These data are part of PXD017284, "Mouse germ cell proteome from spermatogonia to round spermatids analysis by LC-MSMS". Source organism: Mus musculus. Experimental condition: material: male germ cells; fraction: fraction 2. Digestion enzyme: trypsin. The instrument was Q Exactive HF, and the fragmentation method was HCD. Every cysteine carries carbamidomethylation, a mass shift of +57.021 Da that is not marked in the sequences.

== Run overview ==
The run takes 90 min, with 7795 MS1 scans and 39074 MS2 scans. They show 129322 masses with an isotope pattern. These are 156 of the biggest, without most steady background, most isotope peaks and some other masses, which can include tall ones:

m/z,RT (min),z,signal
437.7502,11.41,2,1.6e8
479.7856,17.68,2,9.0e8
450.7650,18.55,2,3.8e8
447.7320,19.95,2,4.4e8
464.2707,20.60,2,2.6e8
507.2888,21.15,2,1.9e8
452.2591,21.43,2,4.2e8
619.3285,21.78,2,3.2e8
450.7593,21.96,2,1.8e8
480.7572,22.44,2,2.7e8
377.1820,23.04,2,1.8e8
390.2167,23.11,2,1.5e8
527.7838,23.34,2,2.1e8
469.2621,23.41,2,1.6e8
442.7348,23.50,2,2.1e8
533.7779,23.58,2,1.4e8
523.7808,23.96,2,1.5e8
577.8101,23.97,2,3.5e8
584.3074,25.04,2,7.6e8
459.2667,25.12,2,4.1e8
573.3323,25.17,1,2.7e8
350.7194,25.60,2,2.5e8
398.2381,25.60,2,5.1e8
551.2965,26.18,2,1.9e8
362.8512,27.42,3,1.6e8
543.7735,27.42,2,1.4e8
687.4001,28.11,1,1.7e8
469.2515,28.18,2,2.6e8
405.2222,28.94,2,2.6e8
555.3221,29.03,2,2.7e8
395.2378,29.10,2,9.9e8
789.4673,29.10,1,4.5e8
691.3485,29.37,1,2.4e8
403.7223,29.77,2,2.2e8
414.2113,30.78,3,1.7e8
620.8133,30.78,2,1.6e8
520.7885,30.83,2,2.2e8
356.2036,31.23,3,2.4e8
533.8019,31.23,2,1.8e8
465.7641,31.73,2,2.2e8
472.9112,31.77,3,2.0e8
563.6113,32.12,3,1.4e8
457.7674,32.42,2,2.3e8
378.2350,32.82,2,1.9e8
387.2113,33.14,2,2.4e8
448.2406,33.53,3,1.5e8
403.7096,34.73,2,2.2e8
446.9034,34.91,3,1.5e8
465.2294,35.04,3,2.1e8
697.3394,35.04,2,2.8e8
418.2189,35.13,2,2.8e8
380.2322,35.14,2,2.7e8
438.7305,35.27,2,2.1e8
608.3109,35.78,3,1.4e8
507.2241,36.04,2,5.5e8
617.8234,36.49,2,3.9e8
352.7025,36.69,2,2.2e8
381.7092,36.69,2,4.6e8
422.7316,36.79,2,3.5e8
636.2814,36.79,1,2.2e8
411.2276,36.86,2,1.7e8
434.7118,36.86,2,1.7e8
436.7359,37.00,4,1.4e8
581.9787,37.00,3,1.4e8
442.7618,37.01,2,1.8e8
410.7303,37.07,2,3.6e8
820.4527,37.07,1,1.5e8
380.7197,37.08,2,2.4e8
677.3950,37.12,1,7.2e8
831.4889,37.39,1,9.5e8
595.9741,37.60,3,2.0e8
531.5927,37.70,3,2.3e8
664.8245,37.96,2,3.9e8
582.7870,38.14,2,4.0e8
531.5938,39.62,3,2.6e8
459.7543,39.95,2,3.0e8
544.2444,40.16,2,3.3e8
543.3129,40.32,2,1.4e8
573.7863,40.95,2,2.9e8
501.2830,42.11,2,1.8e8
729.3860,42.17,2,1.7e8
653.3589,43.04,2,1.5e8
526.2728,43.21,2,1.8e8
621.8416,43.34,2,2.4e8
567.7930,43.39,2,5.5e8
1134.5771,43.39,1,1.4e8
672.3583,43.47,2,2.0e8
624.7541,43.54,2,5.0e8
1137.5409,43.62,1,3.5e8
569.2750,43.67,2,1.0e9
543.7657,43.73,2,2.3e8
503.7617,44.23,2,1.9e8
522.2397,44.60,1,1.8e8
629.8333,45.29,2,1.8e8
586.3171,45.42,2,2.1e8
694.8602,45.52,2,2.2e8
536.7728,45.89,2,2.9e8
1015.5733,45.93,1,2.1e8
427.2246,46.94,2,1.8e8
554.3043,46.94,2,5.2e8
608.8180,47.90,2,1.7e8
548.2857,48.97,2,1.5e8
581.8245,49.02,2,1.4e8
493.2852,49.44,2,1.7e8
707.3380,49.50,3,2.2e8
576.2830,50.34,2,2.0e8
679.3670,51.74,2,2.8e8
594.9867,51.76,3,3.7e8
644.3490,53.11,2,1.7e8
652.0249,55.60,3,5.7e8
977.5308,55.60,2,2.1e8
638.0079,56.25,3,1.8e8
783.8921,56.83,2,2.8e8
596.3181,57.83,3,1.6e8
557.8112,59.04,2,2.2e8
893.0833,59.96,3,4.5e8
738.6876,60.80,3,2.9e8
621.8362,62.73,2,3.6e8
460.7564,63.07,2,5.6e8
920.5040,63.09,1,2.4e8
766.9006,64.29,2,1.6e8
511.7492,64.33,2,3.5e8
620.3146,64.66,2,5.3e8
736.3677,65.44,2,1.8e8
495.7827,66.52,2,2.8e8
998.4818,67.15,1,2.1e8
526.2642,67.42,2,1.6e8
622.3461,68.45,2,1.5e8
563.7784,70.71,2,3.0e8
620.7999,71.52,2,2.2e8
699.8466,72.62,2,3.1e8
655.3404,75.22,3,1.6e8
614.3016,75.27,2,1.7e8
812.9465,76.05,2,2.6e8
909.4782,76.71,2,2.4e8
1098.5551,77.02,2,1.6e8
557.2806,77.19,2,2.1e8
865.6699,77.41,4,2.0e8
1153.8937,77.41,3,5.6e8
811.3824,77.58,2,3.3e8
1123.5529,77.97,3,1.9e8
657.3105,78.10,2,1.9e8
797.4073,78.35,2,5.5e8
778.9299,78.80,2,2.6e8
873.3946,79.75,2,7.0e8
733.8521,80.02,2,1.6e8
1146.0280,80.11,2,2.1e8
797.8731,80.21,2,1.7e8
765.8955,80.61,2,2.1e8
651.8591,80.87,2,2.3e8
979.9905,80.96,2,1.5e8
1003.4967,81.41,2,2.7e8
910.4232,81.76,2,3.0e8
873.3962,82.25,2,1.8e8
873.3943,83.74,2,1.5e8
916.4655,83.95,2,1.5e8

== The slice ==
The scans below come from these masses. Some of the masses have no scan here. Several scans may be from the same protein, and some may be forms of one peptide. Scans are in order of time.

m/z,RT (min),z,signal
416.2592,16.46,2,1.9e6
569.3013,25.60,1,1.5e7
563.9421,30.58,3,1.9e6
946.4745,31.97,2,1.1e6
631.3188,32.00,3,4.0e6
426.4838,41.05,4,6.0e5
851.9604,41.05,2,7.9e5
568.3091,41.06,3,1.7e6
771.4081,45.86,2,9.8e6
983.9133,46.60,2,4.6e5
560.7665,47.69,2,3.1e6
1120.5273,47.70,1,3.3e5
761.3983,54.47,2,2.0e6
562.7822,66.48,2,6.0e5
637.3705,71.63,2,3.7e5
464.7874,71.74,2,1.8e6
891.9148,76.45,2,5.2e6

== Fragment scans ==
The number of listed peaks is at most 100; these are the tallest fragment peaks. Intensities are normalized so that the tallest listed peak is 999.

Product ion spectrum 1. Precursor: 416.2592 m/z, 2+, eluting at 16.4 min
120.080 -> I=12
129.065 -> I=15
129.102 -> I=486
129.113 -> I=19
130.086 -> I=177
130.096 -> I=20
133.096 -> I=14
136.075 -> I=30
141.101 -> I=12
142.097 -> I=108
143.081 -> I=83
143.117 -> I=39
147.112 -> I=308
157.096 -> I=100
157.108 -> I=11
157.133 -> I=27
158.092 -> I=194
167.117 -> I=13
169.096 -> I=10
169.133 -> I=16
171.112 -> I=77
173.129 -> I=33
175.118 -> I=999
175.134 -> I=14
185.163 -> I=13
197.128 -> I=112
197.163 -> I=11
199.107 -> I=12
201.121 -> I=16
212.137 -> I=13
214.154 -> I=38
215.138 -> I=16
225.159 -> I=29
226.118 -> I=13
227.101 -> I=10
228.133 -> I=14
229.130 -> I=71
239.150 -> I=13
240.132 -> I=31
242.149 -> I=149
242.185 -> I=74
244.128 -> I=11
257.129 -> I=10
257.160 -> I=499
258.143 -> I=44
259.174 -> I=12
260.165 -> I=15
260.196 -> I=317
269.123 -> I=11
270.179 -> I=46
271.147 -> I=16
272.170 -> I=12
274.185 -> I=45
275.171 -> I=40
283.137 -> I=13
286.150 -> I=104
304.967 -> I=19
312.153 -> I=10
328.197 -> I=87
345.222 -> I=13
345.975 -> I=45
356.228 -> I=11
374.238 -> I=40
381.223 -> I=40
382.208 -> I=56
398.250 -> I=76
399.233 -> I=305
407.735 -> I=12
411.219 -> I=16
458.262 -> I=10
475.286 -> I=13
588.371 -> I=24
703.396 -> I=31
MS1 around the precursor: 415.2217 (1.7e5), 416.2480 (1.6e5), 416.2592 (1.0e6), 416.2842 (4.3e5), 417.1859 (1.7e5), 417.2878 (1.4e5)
Rank 1: unidentified

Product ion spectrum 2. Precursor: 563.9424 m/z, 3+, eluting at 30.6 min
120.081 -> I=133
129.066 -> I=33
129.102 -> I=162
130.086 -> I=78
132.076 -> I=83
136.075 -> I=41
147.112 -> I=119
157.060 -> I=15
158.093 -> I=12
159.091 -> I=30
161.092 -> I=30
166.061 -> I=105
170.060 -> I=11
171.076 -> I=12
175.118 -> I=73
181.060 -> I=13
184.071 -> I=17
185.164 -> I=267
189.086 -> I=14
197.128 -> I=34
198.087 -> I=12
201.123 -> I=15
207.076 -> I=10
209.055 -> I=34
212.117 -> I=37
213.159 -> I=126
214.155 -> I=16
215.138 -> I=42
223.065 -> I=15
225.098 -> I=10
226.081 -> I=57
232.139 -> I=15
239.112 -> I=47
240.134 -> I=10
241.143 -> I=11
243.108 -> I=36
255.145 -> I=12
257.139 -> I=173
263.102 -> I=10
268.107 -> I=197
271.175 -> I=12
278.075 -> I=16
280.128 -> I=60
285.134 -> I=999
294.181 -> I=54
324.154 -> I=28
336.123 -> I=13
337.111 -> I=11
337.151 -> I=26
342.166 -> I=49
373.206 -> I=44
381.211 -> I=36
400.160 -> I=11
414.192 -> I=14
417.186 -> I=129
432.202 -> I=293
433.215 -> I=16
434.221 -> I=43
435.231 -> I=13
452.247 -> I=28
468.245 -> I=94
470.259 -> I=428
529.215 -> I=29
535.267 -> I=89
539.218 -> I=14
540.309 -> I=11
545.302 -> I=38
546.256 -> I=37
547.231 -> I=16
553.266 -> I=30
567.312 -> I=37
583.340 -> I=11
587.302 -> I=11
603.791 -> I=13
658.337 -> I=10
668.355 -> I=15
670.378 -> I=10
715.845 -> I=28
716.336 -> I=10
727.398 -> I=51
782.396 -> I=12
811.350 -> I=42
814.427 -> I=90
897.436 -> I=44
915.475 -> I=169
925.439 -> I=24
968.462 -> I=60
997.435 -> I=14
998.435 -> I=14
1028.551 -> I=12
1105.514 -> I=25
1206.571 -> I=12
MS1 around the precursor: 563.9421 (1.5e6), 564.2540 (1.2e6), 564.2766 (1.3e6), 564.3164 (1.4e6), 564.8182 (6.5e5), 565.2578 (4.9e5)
Rank 1: NQQITHAN[+0.9840]NTVSSFK (high); alternatively NQQITHANN[+0.9840]TVSSFK (very low)
The doubt is over which residue is modified.
Annotation (first sequence):
| m/z | ion |
|---|---|
| 147.112 | y1 |
| 294.181 | y2 |
| 381.211 | y3 |
| 468.245 | y4 |
| 567.312 | y5 |
| 668.355 | y6 |
| 782.396 | y7 |
| 897.436 | y8 |
| 968.462 | y9 |
| 1105.514 | y10 |
| 553.266 | y10^2 |
| 1206.571 | y11 |
| 603.791 | y11^2 |
| 243.108 | b2 |
| 129.102 | y1-18 |
| 130.086 | y1-17 |
| 715.845 | y13-17^2 |
| 225.098 | b2-18 |
| 226.081 | b2-17 |
| 120.081 | Imm-F |

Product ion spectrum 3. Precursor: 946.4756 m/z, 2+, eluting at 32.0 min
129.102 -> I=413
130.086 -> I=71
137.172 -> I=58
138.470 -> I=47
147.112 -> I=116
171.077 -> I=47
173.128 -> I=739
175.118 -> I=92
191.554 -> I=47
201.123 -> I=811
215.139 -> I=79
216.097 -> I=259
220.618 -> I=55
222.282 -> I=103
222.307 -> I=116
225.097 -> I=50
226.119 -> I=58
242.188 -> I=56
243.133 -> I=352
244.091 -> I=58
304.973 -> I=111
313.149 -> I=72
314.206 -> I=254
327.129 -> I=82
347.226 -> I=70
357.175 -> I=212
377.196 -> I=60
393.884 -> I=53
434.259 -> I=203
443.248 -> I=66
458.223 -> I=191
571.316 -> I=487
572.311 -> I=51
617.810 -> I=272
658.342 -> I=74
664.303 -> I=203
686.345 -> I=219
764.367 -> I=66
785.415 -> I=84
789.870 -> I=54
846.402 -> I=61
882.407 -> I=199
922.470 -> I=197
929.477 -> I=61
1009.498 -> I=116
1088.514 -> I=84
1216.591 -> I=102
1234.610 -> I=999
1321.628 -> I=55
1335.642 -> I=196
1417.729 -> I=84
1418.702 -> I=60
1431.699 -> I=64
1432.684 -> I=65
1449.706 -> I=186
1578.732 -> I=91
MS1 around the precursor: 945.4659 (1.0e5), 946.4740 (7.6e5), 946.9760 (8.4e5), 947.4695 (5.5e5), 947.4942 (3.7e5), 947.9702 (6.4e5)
Rank 1: SILENTPQSHVDHSSLK (very high)
Annotation:
| m/z | ion |
|---|---|
| 147.112 | y1 |
| 347.226 | y3 |
| 434.259 | y4 |
| 571.316 | y5 |
| 686.345 | y6 |
| 785.415 | y7 |
| 922.470 | y8 |
| 1009.498 | y9 |
| 1234.610 | y11 |
| 617.810 | y11^2 |
| 1335.642 | y12 |
| 1449.706 | y13 |
| 1578.732 | y14 |
| 789.870 | y14^2 |
| 201.123 | b2 |
| 314.206 | b3 |
| 443.248 | b4 |
| 658.342 | b6 |
| 1321.628 | b12 |
| 129.102 | y1-18 |
| 130.086 | y1-17 |
| 1216.591 | y11-18 |
| 1431.699 | y13-18 |
| 1432.684 | y13-17 |
| 764.367 | b14-18^2 |
| 173.128 | a2 |
| 215.139 | internal-LE-28 |
| 216.097 | internal-NT |
| 225.097 | internal-SH |
| 226.119 | internal-PQ |
| 243.133 | internal-LE |
| 244.091 | internal-EN |
| 313.149 | internal-NTP |
| 357.175 | internal-LEN |
| 458.223 | internal-LENT |
| 664.303 | internal-PQSHVD |

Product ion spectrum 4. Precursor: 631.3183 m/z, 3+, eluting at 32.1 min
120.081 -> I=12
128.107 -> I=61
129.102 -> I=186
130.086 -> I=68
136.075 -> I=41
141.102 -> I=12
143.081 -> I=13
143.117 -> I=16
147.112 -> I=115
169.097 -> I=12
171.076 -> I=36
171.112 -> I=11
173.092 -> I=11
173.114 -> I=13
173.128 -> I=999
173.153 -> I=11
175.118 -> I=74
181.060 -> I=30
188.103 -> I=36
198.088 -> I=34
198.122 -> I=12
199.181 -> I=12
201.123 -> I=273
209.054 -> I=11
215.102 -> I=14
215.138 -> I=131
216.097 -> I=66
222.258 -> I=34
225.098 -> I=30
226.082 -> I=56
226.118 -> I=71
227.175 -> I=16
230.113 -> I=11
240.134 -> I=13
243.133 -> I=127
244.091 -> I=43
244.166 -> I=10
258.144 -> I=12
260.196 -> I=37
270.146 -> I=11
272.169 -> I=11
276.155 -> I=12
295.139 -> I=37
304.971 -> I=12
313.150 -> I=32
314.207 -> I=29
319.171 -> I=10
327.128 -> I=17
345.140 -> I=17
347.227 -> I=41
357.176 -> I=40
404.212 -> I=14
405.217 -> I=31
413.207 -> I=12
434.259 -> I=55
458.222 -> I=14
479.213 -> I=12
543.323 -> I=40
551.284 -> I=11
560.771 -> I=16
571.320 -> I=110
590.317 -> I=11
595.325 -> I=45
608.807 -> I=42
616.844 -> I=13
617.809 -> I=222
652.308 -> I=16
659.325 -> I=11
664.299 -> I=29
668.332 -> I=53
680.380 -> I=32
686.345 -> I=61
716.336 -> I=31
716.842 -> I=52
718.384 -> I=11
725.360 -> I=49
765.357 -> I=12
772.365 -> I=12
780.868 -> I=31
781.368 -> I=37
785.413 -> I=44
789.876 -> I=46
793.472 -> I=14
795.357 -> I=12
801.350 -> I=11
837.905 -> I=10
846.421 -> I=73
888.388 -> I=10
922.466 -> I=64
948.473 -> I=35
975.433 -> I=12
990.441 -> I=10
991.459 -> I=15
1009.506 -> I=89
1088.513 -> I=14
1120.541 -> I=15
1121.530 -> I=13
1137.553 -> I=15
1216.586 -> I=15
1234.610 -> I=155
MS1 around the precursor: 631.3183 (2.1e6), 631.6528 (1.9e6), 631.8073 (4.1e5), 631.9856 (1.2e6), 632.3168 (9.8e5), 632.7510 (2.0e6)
The same neutral mass as scan 3, at another charge and at about the same time. Recurring here: scan 3's y5, y6, y7, y8, y9, y11, y11^2 and y14^2.
Rank 1: SILENTPQSHVDHSSLK (very high)
Annotation:
| m/z | ion |
|---|---|
| 147.112 | y1 |
| 260.196 | y2 |
| 347.227 | y3 |
| 434.259 | y4 |
| 571.320 | y5 |
| 686.345 | y6 |
| 785.413 | y7 |
| 922.466 | y8 |
| 1009.506 | y9 |
| 1137.553 | y10 |
| 1234.610 | y11 |
| 617.809 | y11^2 |
| 668.332 | y12^2 |
| 725.360 | y13^2 |
| 789.876 | y14^2 |
| 846.421 | y15^2 |
| 201.123 | b2 |
| 314.207 | b3 |
| 129.102 | y1-18 |
| 130.086 | y1-17 |
| 1120.541 | y10-17 |
| 560.771 | y10-17^2 |
| 608.807 | y11-18^2 |
| 659.325 | y12-18^2 |
| 716.842 | y13-17^2 |
| 780.868 | y14-18^2 |
| 781.368 | y14-17^2 |
| 837.905 | y15-17^2 |
| 652.308 | b12-18^2 |
| 173.128 | a2 |
| 188.103 | internal-NT-28 |
| 198.088 | internal-NT-18 |
| 198.122 | internal-PQ-28 |
| 199.181 | internal-IL-28 |
| 215.102 | internal-VD |
| 215.138 | internal-LE-28 |
| 216.097 | internal-NT |
| 225.098 | internal-SH |
| 226.082 | internal-EN-18 |
| 226.118 | internal-PQ |
| 227.175 | internal-IL |
| 243.133 | internal-LE |
| 244.091 | internal-EN |
| 295.139 | internal-NTP-18 |
| 313.150 | internal-NTP |
| 327.128 | internal-ENT-18 |
| 345.140 | internal-ENT |
| 357.176 | internal-LEN |
| 458.222 | internal-LENT |
| 664.299 | internal-PQSHVD |

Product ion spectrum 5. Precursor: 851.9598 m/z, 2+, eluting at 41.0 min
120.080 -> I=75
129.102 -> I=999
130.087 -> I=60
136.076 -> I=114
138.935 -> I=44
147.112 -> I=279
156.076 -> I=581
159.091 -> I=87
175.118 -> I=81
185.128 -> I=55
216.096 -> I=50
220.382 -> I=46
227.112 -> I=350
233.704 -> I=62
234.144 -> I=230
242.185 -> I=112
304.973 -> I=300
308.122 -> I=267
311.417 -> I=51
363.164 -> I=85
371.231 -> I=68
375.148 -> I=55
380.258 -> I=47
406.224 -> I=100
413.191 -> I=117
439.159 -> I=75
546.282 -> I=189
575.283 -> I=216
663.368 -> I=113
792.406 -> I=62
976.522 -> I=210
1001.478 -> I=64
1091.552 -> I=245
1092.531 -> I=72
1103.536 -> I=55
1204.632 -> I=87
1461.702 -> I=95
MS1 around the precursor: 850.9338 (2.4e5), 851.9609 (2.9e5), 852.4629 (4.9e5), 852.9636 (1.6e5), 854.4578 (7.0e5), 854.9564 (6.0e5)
Rank 1: LKEQLDALEKETASK (very high)
Annotation:
| m/z | ion |
|---|---|
| 147.112 | y1 |
| 234.144 | y2 |
| 406.224 | y4 |
| 663.368 | y6 |
| 792.406 | y7 |
| 976.522 | y9 |
| 1091.552 | y10 |
| 546.282 | y10^2 |
| 1204.632 | y11 |
| 242.185 | b2 |
| 371.231 | b3 |
| 129.102 | y1-18 |
| 130.087 | y1-17 |

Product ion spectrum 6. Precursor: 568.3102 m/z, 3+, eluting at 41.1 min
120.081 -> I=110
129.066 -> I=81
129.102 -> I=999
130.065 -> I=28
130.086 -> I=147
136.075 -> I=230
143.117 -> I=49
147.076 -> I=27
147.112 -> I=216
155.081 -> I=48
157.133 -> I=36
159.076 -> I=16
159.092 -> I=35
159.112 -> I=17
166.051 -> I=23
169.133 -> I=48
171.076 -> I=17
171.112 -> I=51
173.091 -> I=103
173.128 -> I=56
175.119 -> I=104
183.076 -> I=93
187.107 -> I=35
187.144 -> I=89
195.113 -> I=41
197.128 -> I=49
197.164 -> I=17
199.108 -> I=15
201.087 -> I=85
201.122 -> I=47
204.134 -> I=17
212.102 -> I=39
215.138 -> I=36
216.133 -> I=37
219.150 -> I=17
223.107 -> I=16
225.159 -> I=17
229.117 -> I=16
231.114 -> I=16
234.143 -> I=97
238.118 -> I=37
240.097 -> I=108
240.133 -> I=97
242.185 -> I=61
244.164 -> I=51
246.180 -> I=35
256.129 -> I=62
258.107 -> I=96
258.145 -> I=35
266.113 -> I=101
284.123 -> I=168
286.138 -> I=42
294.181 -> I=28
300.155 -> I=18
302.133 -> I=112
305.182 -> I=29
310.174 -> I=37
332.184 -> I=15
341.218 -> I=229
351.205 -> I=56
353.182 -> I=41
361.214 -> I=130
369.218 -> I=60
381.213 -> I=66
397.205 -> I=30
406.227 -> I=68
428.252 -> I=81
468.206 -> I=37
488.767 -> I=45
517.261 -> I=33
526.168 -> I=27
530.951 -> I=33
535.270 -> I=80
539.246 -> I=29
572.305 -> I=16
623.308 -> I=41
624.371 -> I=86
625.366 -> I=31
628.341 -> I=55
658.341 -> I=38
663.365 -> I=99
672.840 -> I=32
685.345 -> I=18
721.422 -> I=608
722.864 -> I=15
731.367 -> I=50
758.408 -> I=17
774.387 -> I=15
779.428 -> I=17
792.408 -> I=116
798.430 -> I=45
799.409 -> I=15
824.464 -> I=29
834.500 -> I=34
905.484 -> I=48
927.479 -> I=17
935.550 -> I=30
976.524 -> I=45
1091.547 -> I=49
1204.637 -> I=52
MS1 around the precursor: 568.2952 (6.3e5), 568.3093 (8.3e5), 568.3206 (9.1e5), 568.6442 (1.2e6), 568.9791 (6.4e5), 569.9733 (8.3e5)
Same neutral mass as scan 5, at another charge and at about the same time. Shared peaks include scan 5's y1, y2, y4, y6, y7, y9, y10 and y11.
Rank 1: LKEQLDALEKETASK (very high)
Annotation:
| m/z | ion |
|---|---|
| 147.112 | y1 |
| 234.143 | y2 |
| 305.182 | y3 |
| 406.227 | y4 |
| 535.270 | y5 |
| 663.365 | y6 |
| 332.184 | y6^2 |
| 792.408 | y7 |
| 905.484 | y8 |
| 976.524 | y9 |
| 488.767 | y9^2 |
| 1091.547 | y10 |
| 1204.637 | y11 |
| 731.367 | y13^2 |
| 242.185 | b2 |
| 798.430 | b7 |
| 129.102 | y1-18 |
| 130.086 | y1-17 |
| 216.133 | y2-18 |
| 517.261 | y5-18 |
| 774.387 | y7-18 |
| 658.341 | y12-17^2 |
| 722.864 | y13-17^2 |
| 225.159 | b2-17 |
| 284.123 | internal-ETA-18 |
| 300.155 | internal-LDA |
| 302.133 | internal-ETA |

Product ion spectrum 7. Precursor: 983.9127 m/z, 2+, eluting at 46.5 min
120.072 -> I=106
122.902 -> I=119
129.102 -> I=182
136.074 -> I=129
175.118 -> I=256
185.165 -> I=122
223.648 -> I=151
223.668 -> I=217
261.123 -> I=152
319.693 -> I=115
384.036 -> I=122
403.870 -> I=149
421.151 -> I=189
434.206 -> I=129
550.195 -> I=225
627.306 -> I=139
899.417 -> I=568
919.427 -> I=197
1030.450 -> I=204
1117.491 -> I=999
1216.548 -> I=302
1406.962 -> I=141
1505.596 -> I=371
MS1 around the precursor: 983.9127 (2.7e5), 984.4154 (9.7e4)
Rank 1: SNPYCEVSMGSQSYTTR (high)
Annotation:
| m/z | ion |
|---|---|
| 175.118 | y1 |
| 627.306 | y5 |
| 899.417 | y8 |
| 1030.450 | y9 |
| 1117.491 | y10 |
| 1216.548 | y11 |
| 261.123 | internal-PY |
| 421.151 | internal-PYC |
| 550.195 | internal-PYCE |
| 136.074 | Imm-Y |

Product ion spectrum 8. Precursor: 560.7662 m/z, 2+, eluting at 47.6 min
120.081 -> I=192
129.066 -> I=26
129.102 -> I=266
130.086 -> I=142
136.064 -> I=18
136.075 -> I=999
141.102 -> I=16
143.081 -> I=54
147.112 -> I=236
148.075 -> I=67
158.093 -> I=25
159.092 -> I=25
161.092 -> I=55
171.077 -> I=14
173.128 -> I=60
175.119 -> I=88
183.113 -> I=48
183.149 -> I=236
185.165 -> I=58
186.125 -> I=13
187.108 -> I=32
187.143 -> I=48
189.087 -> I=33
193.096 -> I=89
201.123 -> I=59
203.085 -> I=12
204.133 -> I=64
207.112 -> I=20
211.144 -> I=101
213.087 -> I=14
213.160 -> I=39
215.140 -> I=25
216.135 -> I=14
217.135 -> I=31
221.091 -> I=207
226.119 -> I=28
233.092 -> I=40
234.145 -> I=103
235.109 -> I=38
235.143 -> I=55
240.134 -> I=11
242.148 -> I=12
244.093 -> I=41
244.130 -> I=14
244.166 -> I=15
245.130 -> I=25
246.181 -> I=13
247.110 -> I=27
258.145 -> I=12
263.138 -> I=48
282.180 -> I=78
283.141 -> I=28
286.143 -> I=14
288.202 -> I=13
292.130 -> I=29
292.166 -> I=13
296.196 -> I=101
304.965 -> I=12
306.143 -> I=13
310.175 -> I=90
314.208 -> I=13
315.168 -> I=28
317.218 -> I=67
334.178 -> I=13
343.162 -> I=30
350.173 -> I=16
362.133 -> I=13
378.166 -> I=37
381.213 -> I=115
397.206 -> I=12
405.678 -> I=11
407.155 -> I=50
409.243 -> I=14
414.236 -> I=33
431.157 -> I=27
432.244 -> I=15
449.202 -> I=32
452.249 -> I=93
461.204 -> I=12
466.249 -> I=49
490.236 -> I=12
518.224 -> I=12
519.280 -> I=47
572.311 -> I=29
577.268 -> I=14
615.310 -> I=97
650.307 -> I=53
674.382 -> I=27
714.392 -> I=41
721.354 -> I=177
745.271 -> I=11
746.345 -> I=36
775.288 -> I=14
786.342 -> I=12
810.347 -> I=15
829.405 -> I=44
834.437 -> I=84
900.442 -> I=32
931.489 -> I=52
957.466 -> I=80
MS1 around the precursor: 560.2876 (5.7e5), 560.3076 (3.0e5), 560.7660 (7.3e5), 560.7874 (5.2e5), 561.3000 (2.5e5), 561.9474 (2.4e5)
Rank 1: YGADVYAFSK (very high)
Annotation:
| m/z | ion |
|---|---|
| 147.112 | y1 |
| 234.145 | y2 |
| 381.213 | y3 |
| 452.249 | y4 |
| 615.310 | y5 |
| 829.405 | y7 |
| 900.442 | y8 |
| 957.466 | y9 |
| 221.091 | b2 |
| 292.130 | b3 |
| 407.155 | b4 |
| 129.102 | y1-18 |
| 130.086 | y1-17 |
| 216.135 | y2-18 |
| 203.085 | b2-18 |
| 193.096 | a2 |
| 129.066 | internal-GA |
| 207.112 | internal-YA-28 |
| 235.109 | internal-YA |
| 235.143 | internal-VY-28 |
| 244.093 | internal-GAD |
| 263.138 | internal-VY |
| 306.143 | internal-AFS |
| 334.178 | internal-VYA |
| 343.162 | internal-GADV |
| 378.166 | internal-DVY |
| 449.202 | internal-ADVY |
| 120.081 | Imm-F |
| 136.075 | Imm-Y |
Likely also present: STPLAMSDLGK/2 at m/z 560.29, with b2 189.087, y2 204.133, y3 317.218, y4 432.244, y5 519.280, y7 721.354, y8 834.437, y9 931.489

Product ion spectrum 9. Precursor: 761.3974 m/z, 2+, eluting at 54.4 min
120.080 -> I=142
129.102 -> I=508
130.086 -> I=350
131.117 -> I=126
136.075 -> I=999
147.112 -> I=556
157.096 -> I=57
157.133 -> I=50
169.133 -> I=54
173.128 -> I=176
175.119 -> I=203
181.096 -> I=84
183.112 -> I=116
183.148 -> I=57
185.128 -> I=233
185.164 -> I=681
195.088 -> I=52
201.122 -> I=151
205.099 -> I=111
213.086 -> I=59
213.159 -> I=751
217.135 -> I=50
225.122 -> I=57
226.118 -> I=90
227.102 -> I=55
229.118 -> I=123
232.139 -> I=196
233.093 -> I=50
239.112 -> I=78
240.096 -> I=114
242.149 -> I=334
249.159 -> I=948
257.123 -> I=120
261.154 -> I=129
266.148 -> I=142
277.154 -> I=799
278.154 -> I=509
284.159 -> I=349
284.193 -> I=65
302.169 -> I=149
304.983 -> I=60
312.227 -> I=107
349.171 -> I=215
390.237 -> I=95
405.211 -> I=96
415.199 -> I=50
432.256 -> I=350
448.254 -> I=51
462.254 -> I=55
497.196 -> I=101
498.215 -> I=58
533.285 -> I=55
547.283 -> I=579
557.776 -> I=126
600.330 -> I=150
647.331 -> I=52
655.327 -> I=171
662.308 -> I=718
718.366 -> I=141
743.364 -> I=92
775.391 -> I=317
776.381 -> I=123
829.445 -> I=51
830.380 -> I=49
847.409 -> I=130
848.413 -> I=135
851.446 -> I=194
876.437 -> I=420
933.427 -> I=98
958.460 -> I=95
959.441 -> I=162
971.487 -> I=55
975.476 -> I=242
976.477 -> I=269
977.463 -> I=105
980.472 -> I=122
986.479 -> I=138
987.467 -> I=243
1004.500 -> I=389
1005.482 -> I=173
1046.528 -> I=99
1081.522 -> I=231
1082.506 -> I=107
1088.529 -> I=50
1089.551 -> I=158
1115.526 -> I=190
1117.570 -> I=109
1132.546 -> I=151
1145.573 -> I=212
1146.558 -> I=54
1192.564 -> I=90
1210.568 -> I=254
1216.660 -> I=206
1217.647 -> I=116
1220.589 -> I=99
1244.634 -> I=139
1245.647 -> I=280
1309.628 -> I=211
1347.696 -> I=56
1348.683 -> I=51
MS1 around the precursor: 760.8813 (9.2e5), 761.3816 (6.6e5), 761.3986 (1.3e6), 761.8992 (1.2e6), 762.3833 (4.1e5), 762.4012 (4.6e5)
Rank 1: VLVETEGPAGVAVMK with a sodium ion in place of a proton (+21.982 Da) (unlocalised) (high)
Annotation:
| m/z | ion |
|---|---|
| 147.112 | y1 |
| 278.154 | y2 |
| 448.254 | y4 |
| 829.445 | y9 |
| 980.472 | y10 |
| 1081.522 | y11 |
| 1210.568 | y12 |
| 1309.628 | y13 |
| 655.327 | y13^2 |
| 213.159 | b2 |
| 312.227 | b3 |
| 847.409 | b8 |
| 975.476 | b10 |
| 1145.573 | b12 |
| 1244.634 | b13 |
| 129.102 | y1-18 |
| 130.086 | y1-17 |
| 1192.564 | y12-18 |
| 185.164 | a2 |
| 226.118 | internal-GPA |
| 848.413 | b8 isotope |
| 976.477 | b10 isotope |

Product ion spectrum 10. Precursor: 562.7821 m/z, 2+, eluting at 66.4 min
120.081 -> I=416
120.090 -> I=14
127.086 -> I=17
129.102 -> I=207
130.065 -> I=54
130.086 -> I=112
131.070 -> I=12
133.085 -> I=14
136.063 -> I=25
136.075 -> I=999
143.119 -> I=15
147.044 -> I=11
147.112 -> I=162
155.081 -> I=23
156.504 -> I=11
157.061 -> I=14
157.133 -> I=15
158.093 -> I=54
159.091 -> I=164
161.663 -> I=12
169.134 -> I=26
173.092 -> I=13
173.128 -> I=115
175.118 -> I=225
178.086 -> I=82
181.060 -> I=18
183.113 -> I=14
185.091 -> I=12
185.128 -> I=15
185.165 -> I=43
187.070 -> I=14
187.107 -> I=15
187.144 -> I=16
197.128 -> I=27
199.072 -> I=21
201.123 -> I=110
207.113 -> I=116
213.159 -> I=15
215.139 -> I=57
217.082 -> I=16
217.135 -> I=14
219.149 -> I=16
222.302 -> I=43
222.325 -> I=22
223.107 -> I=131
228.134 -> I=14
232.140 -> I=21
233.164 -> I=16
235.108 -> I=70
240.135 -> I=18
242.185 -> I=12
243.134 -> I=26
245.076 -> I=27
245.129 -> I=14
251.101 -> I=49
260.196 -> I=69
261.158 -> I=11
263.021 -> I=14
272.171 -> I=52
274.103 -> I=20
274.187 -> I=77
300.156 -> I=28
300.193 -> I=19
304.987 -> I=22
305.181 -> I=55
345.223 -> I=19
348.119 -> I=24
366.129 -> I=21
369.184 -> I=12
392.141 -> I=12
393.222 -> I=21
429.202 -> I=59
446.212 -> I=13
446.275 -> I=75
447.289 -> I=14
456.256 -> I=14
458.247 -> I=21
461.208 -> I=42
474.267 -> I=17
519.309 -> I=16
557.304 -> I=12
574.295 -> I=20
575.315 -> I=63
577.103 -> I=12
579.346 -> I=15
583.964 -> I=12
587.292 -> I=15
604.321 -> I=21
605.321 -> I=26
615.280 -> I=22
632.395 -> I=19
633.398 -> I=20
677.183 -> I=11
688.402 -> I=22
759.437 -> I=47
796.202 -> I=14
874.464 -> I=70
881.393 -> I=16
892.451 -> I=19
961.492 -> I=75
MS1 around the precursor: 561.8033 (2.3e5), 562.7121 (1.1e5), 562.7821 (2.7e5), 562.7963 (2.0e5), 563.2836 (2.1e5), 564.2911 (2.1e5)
Rank 1: YSDAIEWLK (very high)
Annotation:
| m/z | ion |
|---|---|
| 147.112 | y1 |
| 260.196 | y2 |
| 446.275 | y3 |
| 575.315 | y4 |
| 688.402 | y5 |
| 759.437 | y6 |
| 874.464 | y7 |
| 961.492 | y8 |
| 251.101 | b2 |
| 366.129 | b3 |
| 129.102 | y1-18 |
| 130.086 | y1-17 |
| 242.185 | y2-18 |
| 557.304 | y4-18 |
| 348.119 | b3-18 |
| 223.107 | a2 |
| 157.133 | internal-AI-28 |
| 185.128 | internal-AI |
| 187.070 | internal-DA |
| 215.139 | internal-IE-28 |
| 243.134 | internal-IE |
| 274.103 | internal-SDA |
| 300.156 | internal-DAI |
| 136.075 | Imm-Y |
| 159.091 | Imm-W |

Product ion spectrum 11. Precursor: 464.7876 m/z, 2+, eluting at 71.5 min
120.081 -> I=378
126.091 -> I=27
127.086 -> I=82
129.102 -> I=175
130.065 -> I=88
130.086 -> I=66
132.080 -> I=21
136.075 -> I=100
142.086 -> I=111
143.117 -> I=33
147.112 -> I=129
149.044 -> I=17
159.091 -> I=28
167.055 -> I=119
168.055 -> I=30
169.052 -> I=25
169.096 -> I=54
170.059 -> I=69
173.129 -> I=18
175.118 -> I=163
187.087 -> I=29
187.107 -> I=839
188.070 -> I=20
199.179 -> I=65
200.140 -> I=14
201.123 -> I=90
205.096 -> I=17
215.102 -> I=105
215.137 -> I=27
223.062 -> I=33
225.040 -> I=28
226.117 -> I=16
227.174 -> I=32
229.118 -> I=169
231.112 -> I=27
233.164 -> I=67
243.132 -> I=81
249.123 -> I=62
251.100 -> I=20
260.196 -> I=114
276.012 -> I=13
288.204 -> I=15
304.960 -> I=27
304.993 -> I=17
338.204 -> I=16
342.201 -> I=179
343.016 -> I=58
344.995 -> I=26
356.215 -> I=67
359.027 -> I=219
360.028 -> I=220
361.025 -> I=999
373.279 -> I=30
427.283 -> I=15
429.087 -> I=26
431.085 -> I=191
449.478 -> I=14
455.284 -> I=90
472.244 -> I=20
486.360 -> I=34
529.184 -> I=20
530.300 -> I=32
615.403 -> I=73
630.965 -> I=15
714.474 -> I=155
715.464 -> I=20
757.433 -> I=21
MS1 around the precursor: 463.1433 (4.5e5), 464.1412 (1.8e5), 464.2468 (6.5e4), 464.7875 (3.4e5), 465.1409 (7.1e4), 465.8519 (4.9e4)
Rank 1: DVVELLIK (low); alternatively DVVELLLK (low)
These differ only by I and L, which have the same mass.
Annotation (first sequence):
| m/z | ion |
|---|---|
| 147.112 | y1 |
| 260.196 | y2 |
| 373.279 | y3 |
| 486.360 | y4 |
| 615.403 | y5 |
| 714.474 | y6 |
| 215.102 | b2 |
| 129.102 | y1-18 |
| 130.086 | y1-17 |
| 187.107 | a2 |
| 338.204 | internal-ELL-18 |
| 342.201 | internal-VEL |
| 356.215 | internal-ELL |
| 455.284 | internal-VELL |

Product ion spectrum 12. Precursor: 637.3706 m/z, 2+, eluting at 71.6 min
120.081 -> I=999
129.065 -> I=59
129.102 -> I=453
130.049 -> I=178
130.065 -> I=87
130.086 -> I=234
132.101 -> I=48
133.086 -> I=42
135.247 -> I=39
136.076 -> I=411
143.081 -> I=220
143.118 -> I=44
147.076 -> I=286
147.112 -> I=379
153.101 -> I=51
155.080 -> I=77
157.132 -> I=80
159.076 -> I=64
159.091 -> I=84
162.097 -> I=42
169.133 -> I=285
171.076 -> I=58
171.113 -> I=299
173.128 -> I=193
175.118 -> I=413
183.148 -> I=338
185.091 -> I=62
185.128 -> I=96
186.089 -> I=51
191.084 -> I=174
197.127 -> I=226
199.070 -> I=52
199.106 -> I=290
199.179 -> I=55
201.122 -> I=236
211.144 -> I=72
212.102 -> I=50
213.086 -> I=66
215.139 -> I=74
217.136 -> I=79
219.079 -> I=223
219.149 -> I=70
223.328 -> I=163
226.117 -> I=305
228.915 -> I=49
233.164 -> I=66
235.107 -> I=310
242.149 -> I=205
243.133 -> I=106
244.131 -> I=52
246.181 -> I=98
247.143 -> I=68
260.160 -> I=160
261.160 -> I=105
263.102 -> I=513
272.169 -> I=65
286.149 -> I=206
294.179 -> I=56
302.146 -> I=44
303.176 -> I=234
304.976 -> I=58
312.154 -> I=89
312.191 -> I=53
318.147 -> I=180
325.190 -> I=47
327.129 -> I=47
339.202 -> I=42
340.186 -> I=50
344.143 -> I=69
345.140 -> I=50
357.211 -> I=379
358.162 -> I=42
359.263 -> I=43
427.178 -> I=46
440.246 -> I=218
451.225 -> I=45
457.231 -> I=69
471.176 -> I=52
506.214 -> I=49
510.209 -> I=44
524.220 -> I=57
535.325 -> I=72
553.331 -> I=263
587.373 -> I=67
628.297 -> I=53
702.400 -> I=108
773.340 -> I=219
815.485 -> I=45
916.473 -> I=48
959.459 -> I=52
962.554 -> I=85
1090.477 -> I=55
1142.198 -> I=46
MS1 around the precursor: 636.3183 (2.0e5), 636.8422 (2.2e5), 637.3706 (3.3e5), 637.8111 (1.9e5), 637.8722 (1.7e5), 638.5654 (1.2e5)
Rank 1: TPIFLN[+0.9840]EVLVK (high)
Annotation:
| m/z | ion |
|---|---|
| 147.112 | y1 |
| 246.181 | y2 |
| 359.263 | y3 |
| 587.373 | y5 |
| 702.400 | y6 |
| 815.485 | y7 |
| 962.554 | y8 |
| 199.106 | b2 |
| 312.191 | b3 |
| 129.102 | y1-18 |
| 130.086 | y1-17 |
| 294.179 | b3-18 |
| 171.113 | a2 |
| 344.143 | internal-N[+0.9840]EV |
| 358.162 | internal-LN[+0.9840]E |
| 457.231 | internal-LN[+0.9840]EV |
| 120.081 | Imm-F |

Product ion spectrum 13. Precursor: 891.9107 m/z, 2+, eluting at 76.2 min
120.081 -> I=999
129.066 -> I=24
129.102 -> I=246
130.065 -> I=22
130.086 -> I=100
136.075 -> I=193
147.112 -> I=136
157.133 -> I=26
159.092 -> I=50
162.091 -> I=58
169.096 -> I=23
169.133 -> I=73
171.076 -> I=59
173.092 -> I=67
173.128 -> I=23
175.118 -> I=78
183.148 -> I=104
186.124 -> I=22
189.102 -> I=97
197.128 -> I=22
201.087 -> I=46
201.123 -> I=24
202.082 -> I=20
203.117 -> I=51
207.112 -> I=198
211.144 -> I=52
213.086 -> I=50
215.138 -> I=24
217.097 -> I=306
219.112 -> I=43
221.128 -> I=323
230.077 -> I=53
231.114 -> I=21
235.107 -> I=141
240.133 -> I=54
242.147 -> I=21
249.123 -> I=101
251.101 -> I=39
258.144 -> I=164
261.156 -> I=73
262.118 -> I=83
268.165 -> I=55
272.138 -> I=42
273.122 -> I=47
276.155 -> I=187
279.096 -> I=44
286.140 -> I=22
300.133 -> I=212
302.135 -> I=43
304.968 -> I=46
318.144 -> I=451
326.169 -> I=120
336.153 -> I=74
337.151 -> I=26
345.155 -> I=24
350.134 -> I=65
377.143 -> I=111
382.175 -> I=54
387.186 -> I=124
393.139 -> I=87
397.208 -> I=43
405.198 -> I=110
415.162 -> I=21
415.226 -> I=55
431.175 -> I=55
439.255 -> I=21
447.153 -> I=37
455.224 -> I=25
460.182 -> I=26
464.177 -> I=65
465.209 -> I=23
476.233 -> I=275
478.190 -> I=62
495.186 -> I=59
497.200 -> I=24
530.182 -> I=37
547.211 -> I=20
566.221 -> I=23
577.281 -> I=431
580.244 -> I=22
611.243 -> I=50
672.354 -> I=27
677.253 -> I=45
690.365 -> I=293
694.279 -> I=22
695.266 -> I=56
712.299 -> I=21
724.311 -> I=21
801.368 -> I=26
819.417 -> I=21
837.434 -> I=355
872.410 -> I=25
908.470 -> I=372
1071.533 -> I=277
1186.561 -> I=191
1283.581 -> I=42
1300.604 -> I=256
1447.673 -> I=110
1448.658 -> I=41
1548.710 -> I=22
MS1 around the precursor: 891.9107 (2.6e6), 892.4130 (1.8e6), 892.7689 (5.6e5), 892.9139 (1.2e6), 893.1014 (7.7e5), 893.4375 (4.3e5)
Rank 1: FSTFNDYAFLTAEEK (very high)
Annotation:
| m/z | ion |
|---|---|
| 147.112 | y1 |
| 276.155 | y2 |
| 405.198 | y3 |
| 476.233 | y4 |
| 577.281 | y5 |
| 690.365 | y6 |
| 837.434 | y7 |
| 908.470 | y8 |
| 1071.533 | y9 |
| 1186.561 | y10 |
| 1300.604 | y11 |
| 1447.673 | y12 |
| 1548.710 | y13 |
| 235.107 | b2 |
| 336.153 | b3 |
| 712.299 | b6 |
| 129.102 | y1-18 |
| 130.086 | y1-17 |
| 258.144 | y2-18 |
| 387.186 | y3-18 |
| 672.354 | y6-18 |
| 819.417 | y7-18 |
| 1283.581 | y11-17 |
| 217.097 | b2-18 |
| 318.144 | b3-18 |
| 465.209 | b4-18 |
| 580.244 | b5-17 |
| 694.279 | b6-18 |
| 695.266 | b6-17 |
| 207.112 | a2 |
| 173.092 | internal-TA |
| 197.128 | internal-LT-18 |
| 201.087 | internal-AE |
| 202.082 | internal-ND-28 |
| 215.138 | internal-LT |
| 219.112 | internal-AF |
| 221.128 | internal-TF-28 |
| 230.077 | internal-ND |
| 231.114 | internal-TF-18 |
| 249.123 | internal-TF |
| 251.101 | internal-DY-28 |
| 262.118 | internal-FN |
| 279.096 | internal-DY |
| 302.135 | internal-TAE |
| 350.134 | internal-DYA |
| 377.143 | internal-FND |
| 382.175 | internal-YAF |
| 393.139 | internal-NDY |
| 431.175 | internal-TAEE |
| 464.177 | internal-NDYA |
| 478.190 | internal-TFND |
| 497.200 | internal-DYAF |
| 120.081 | Imm-F |
| 136.075 | Imm-Y |

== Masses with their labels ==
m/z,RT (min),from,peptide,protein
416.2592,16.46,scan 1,not assigned,-
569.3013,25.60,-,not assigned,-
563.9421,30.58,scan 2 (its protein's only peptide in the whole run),NQQITHAN[+0.9840]NTVSSFK (site uncertain),Hsph1 (rests on one peptide)
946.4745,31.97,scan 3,SILENTPQSHVDHSSLK,Itsn2
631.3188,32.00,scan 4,SILENTPQSHVDHSSLK,Itsn2
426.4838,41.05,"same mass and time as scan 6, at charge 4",LKEQLDALEKETASK,Itsn2
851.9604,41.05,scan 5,LKEQLDALEKETASK,Itsn2
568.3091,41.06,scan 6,LKEQLDALEKETASK,Itsn2
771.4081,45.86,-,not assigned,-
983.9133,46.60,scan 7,SNPYCEVSMGSQSYTTR,Itsn2
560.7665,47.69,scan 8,YGADVYAFSK,Gabpb2
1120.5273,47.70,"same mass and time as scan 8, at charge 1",YGADVYAFSK,Gabpb2
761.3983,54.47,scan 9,"VLVETEGPAGVAVMK and a sodium ion in place of a proton (+21.982 Da), position not fixed by the fragments",Eci1
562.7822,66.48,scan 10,YSDAIEWLK,Nars1
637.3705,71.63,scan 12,TPIFLN[+0.9840]EVLVK,Itsn2 (or a close relative)
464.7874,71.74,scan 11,DVVELLIK (I or L uncertain),Gabpb2 (or a close relative)
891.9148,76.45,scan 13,FSTFNDYAFLTAEEK,Rspry1

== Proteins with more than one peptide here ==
- Scans 3, 4, 5, 6, 7 and 12: 4 peptides of Intersectin-2 (Itsn2, Q9Z0R6). These scans cover residues 596-610, 1325-1341, 1453-1463 and 1552-1568 of its 1659 residues. 1 of the peptides could also come from a close relative.
- Scans 8 and 11: 2 peptides of GA-binding protein subunit beta-2 (Gabpb2, P81069). These scans cover residues 118-135 of its 414 residues. 1 of the peptides could also come from a close relative.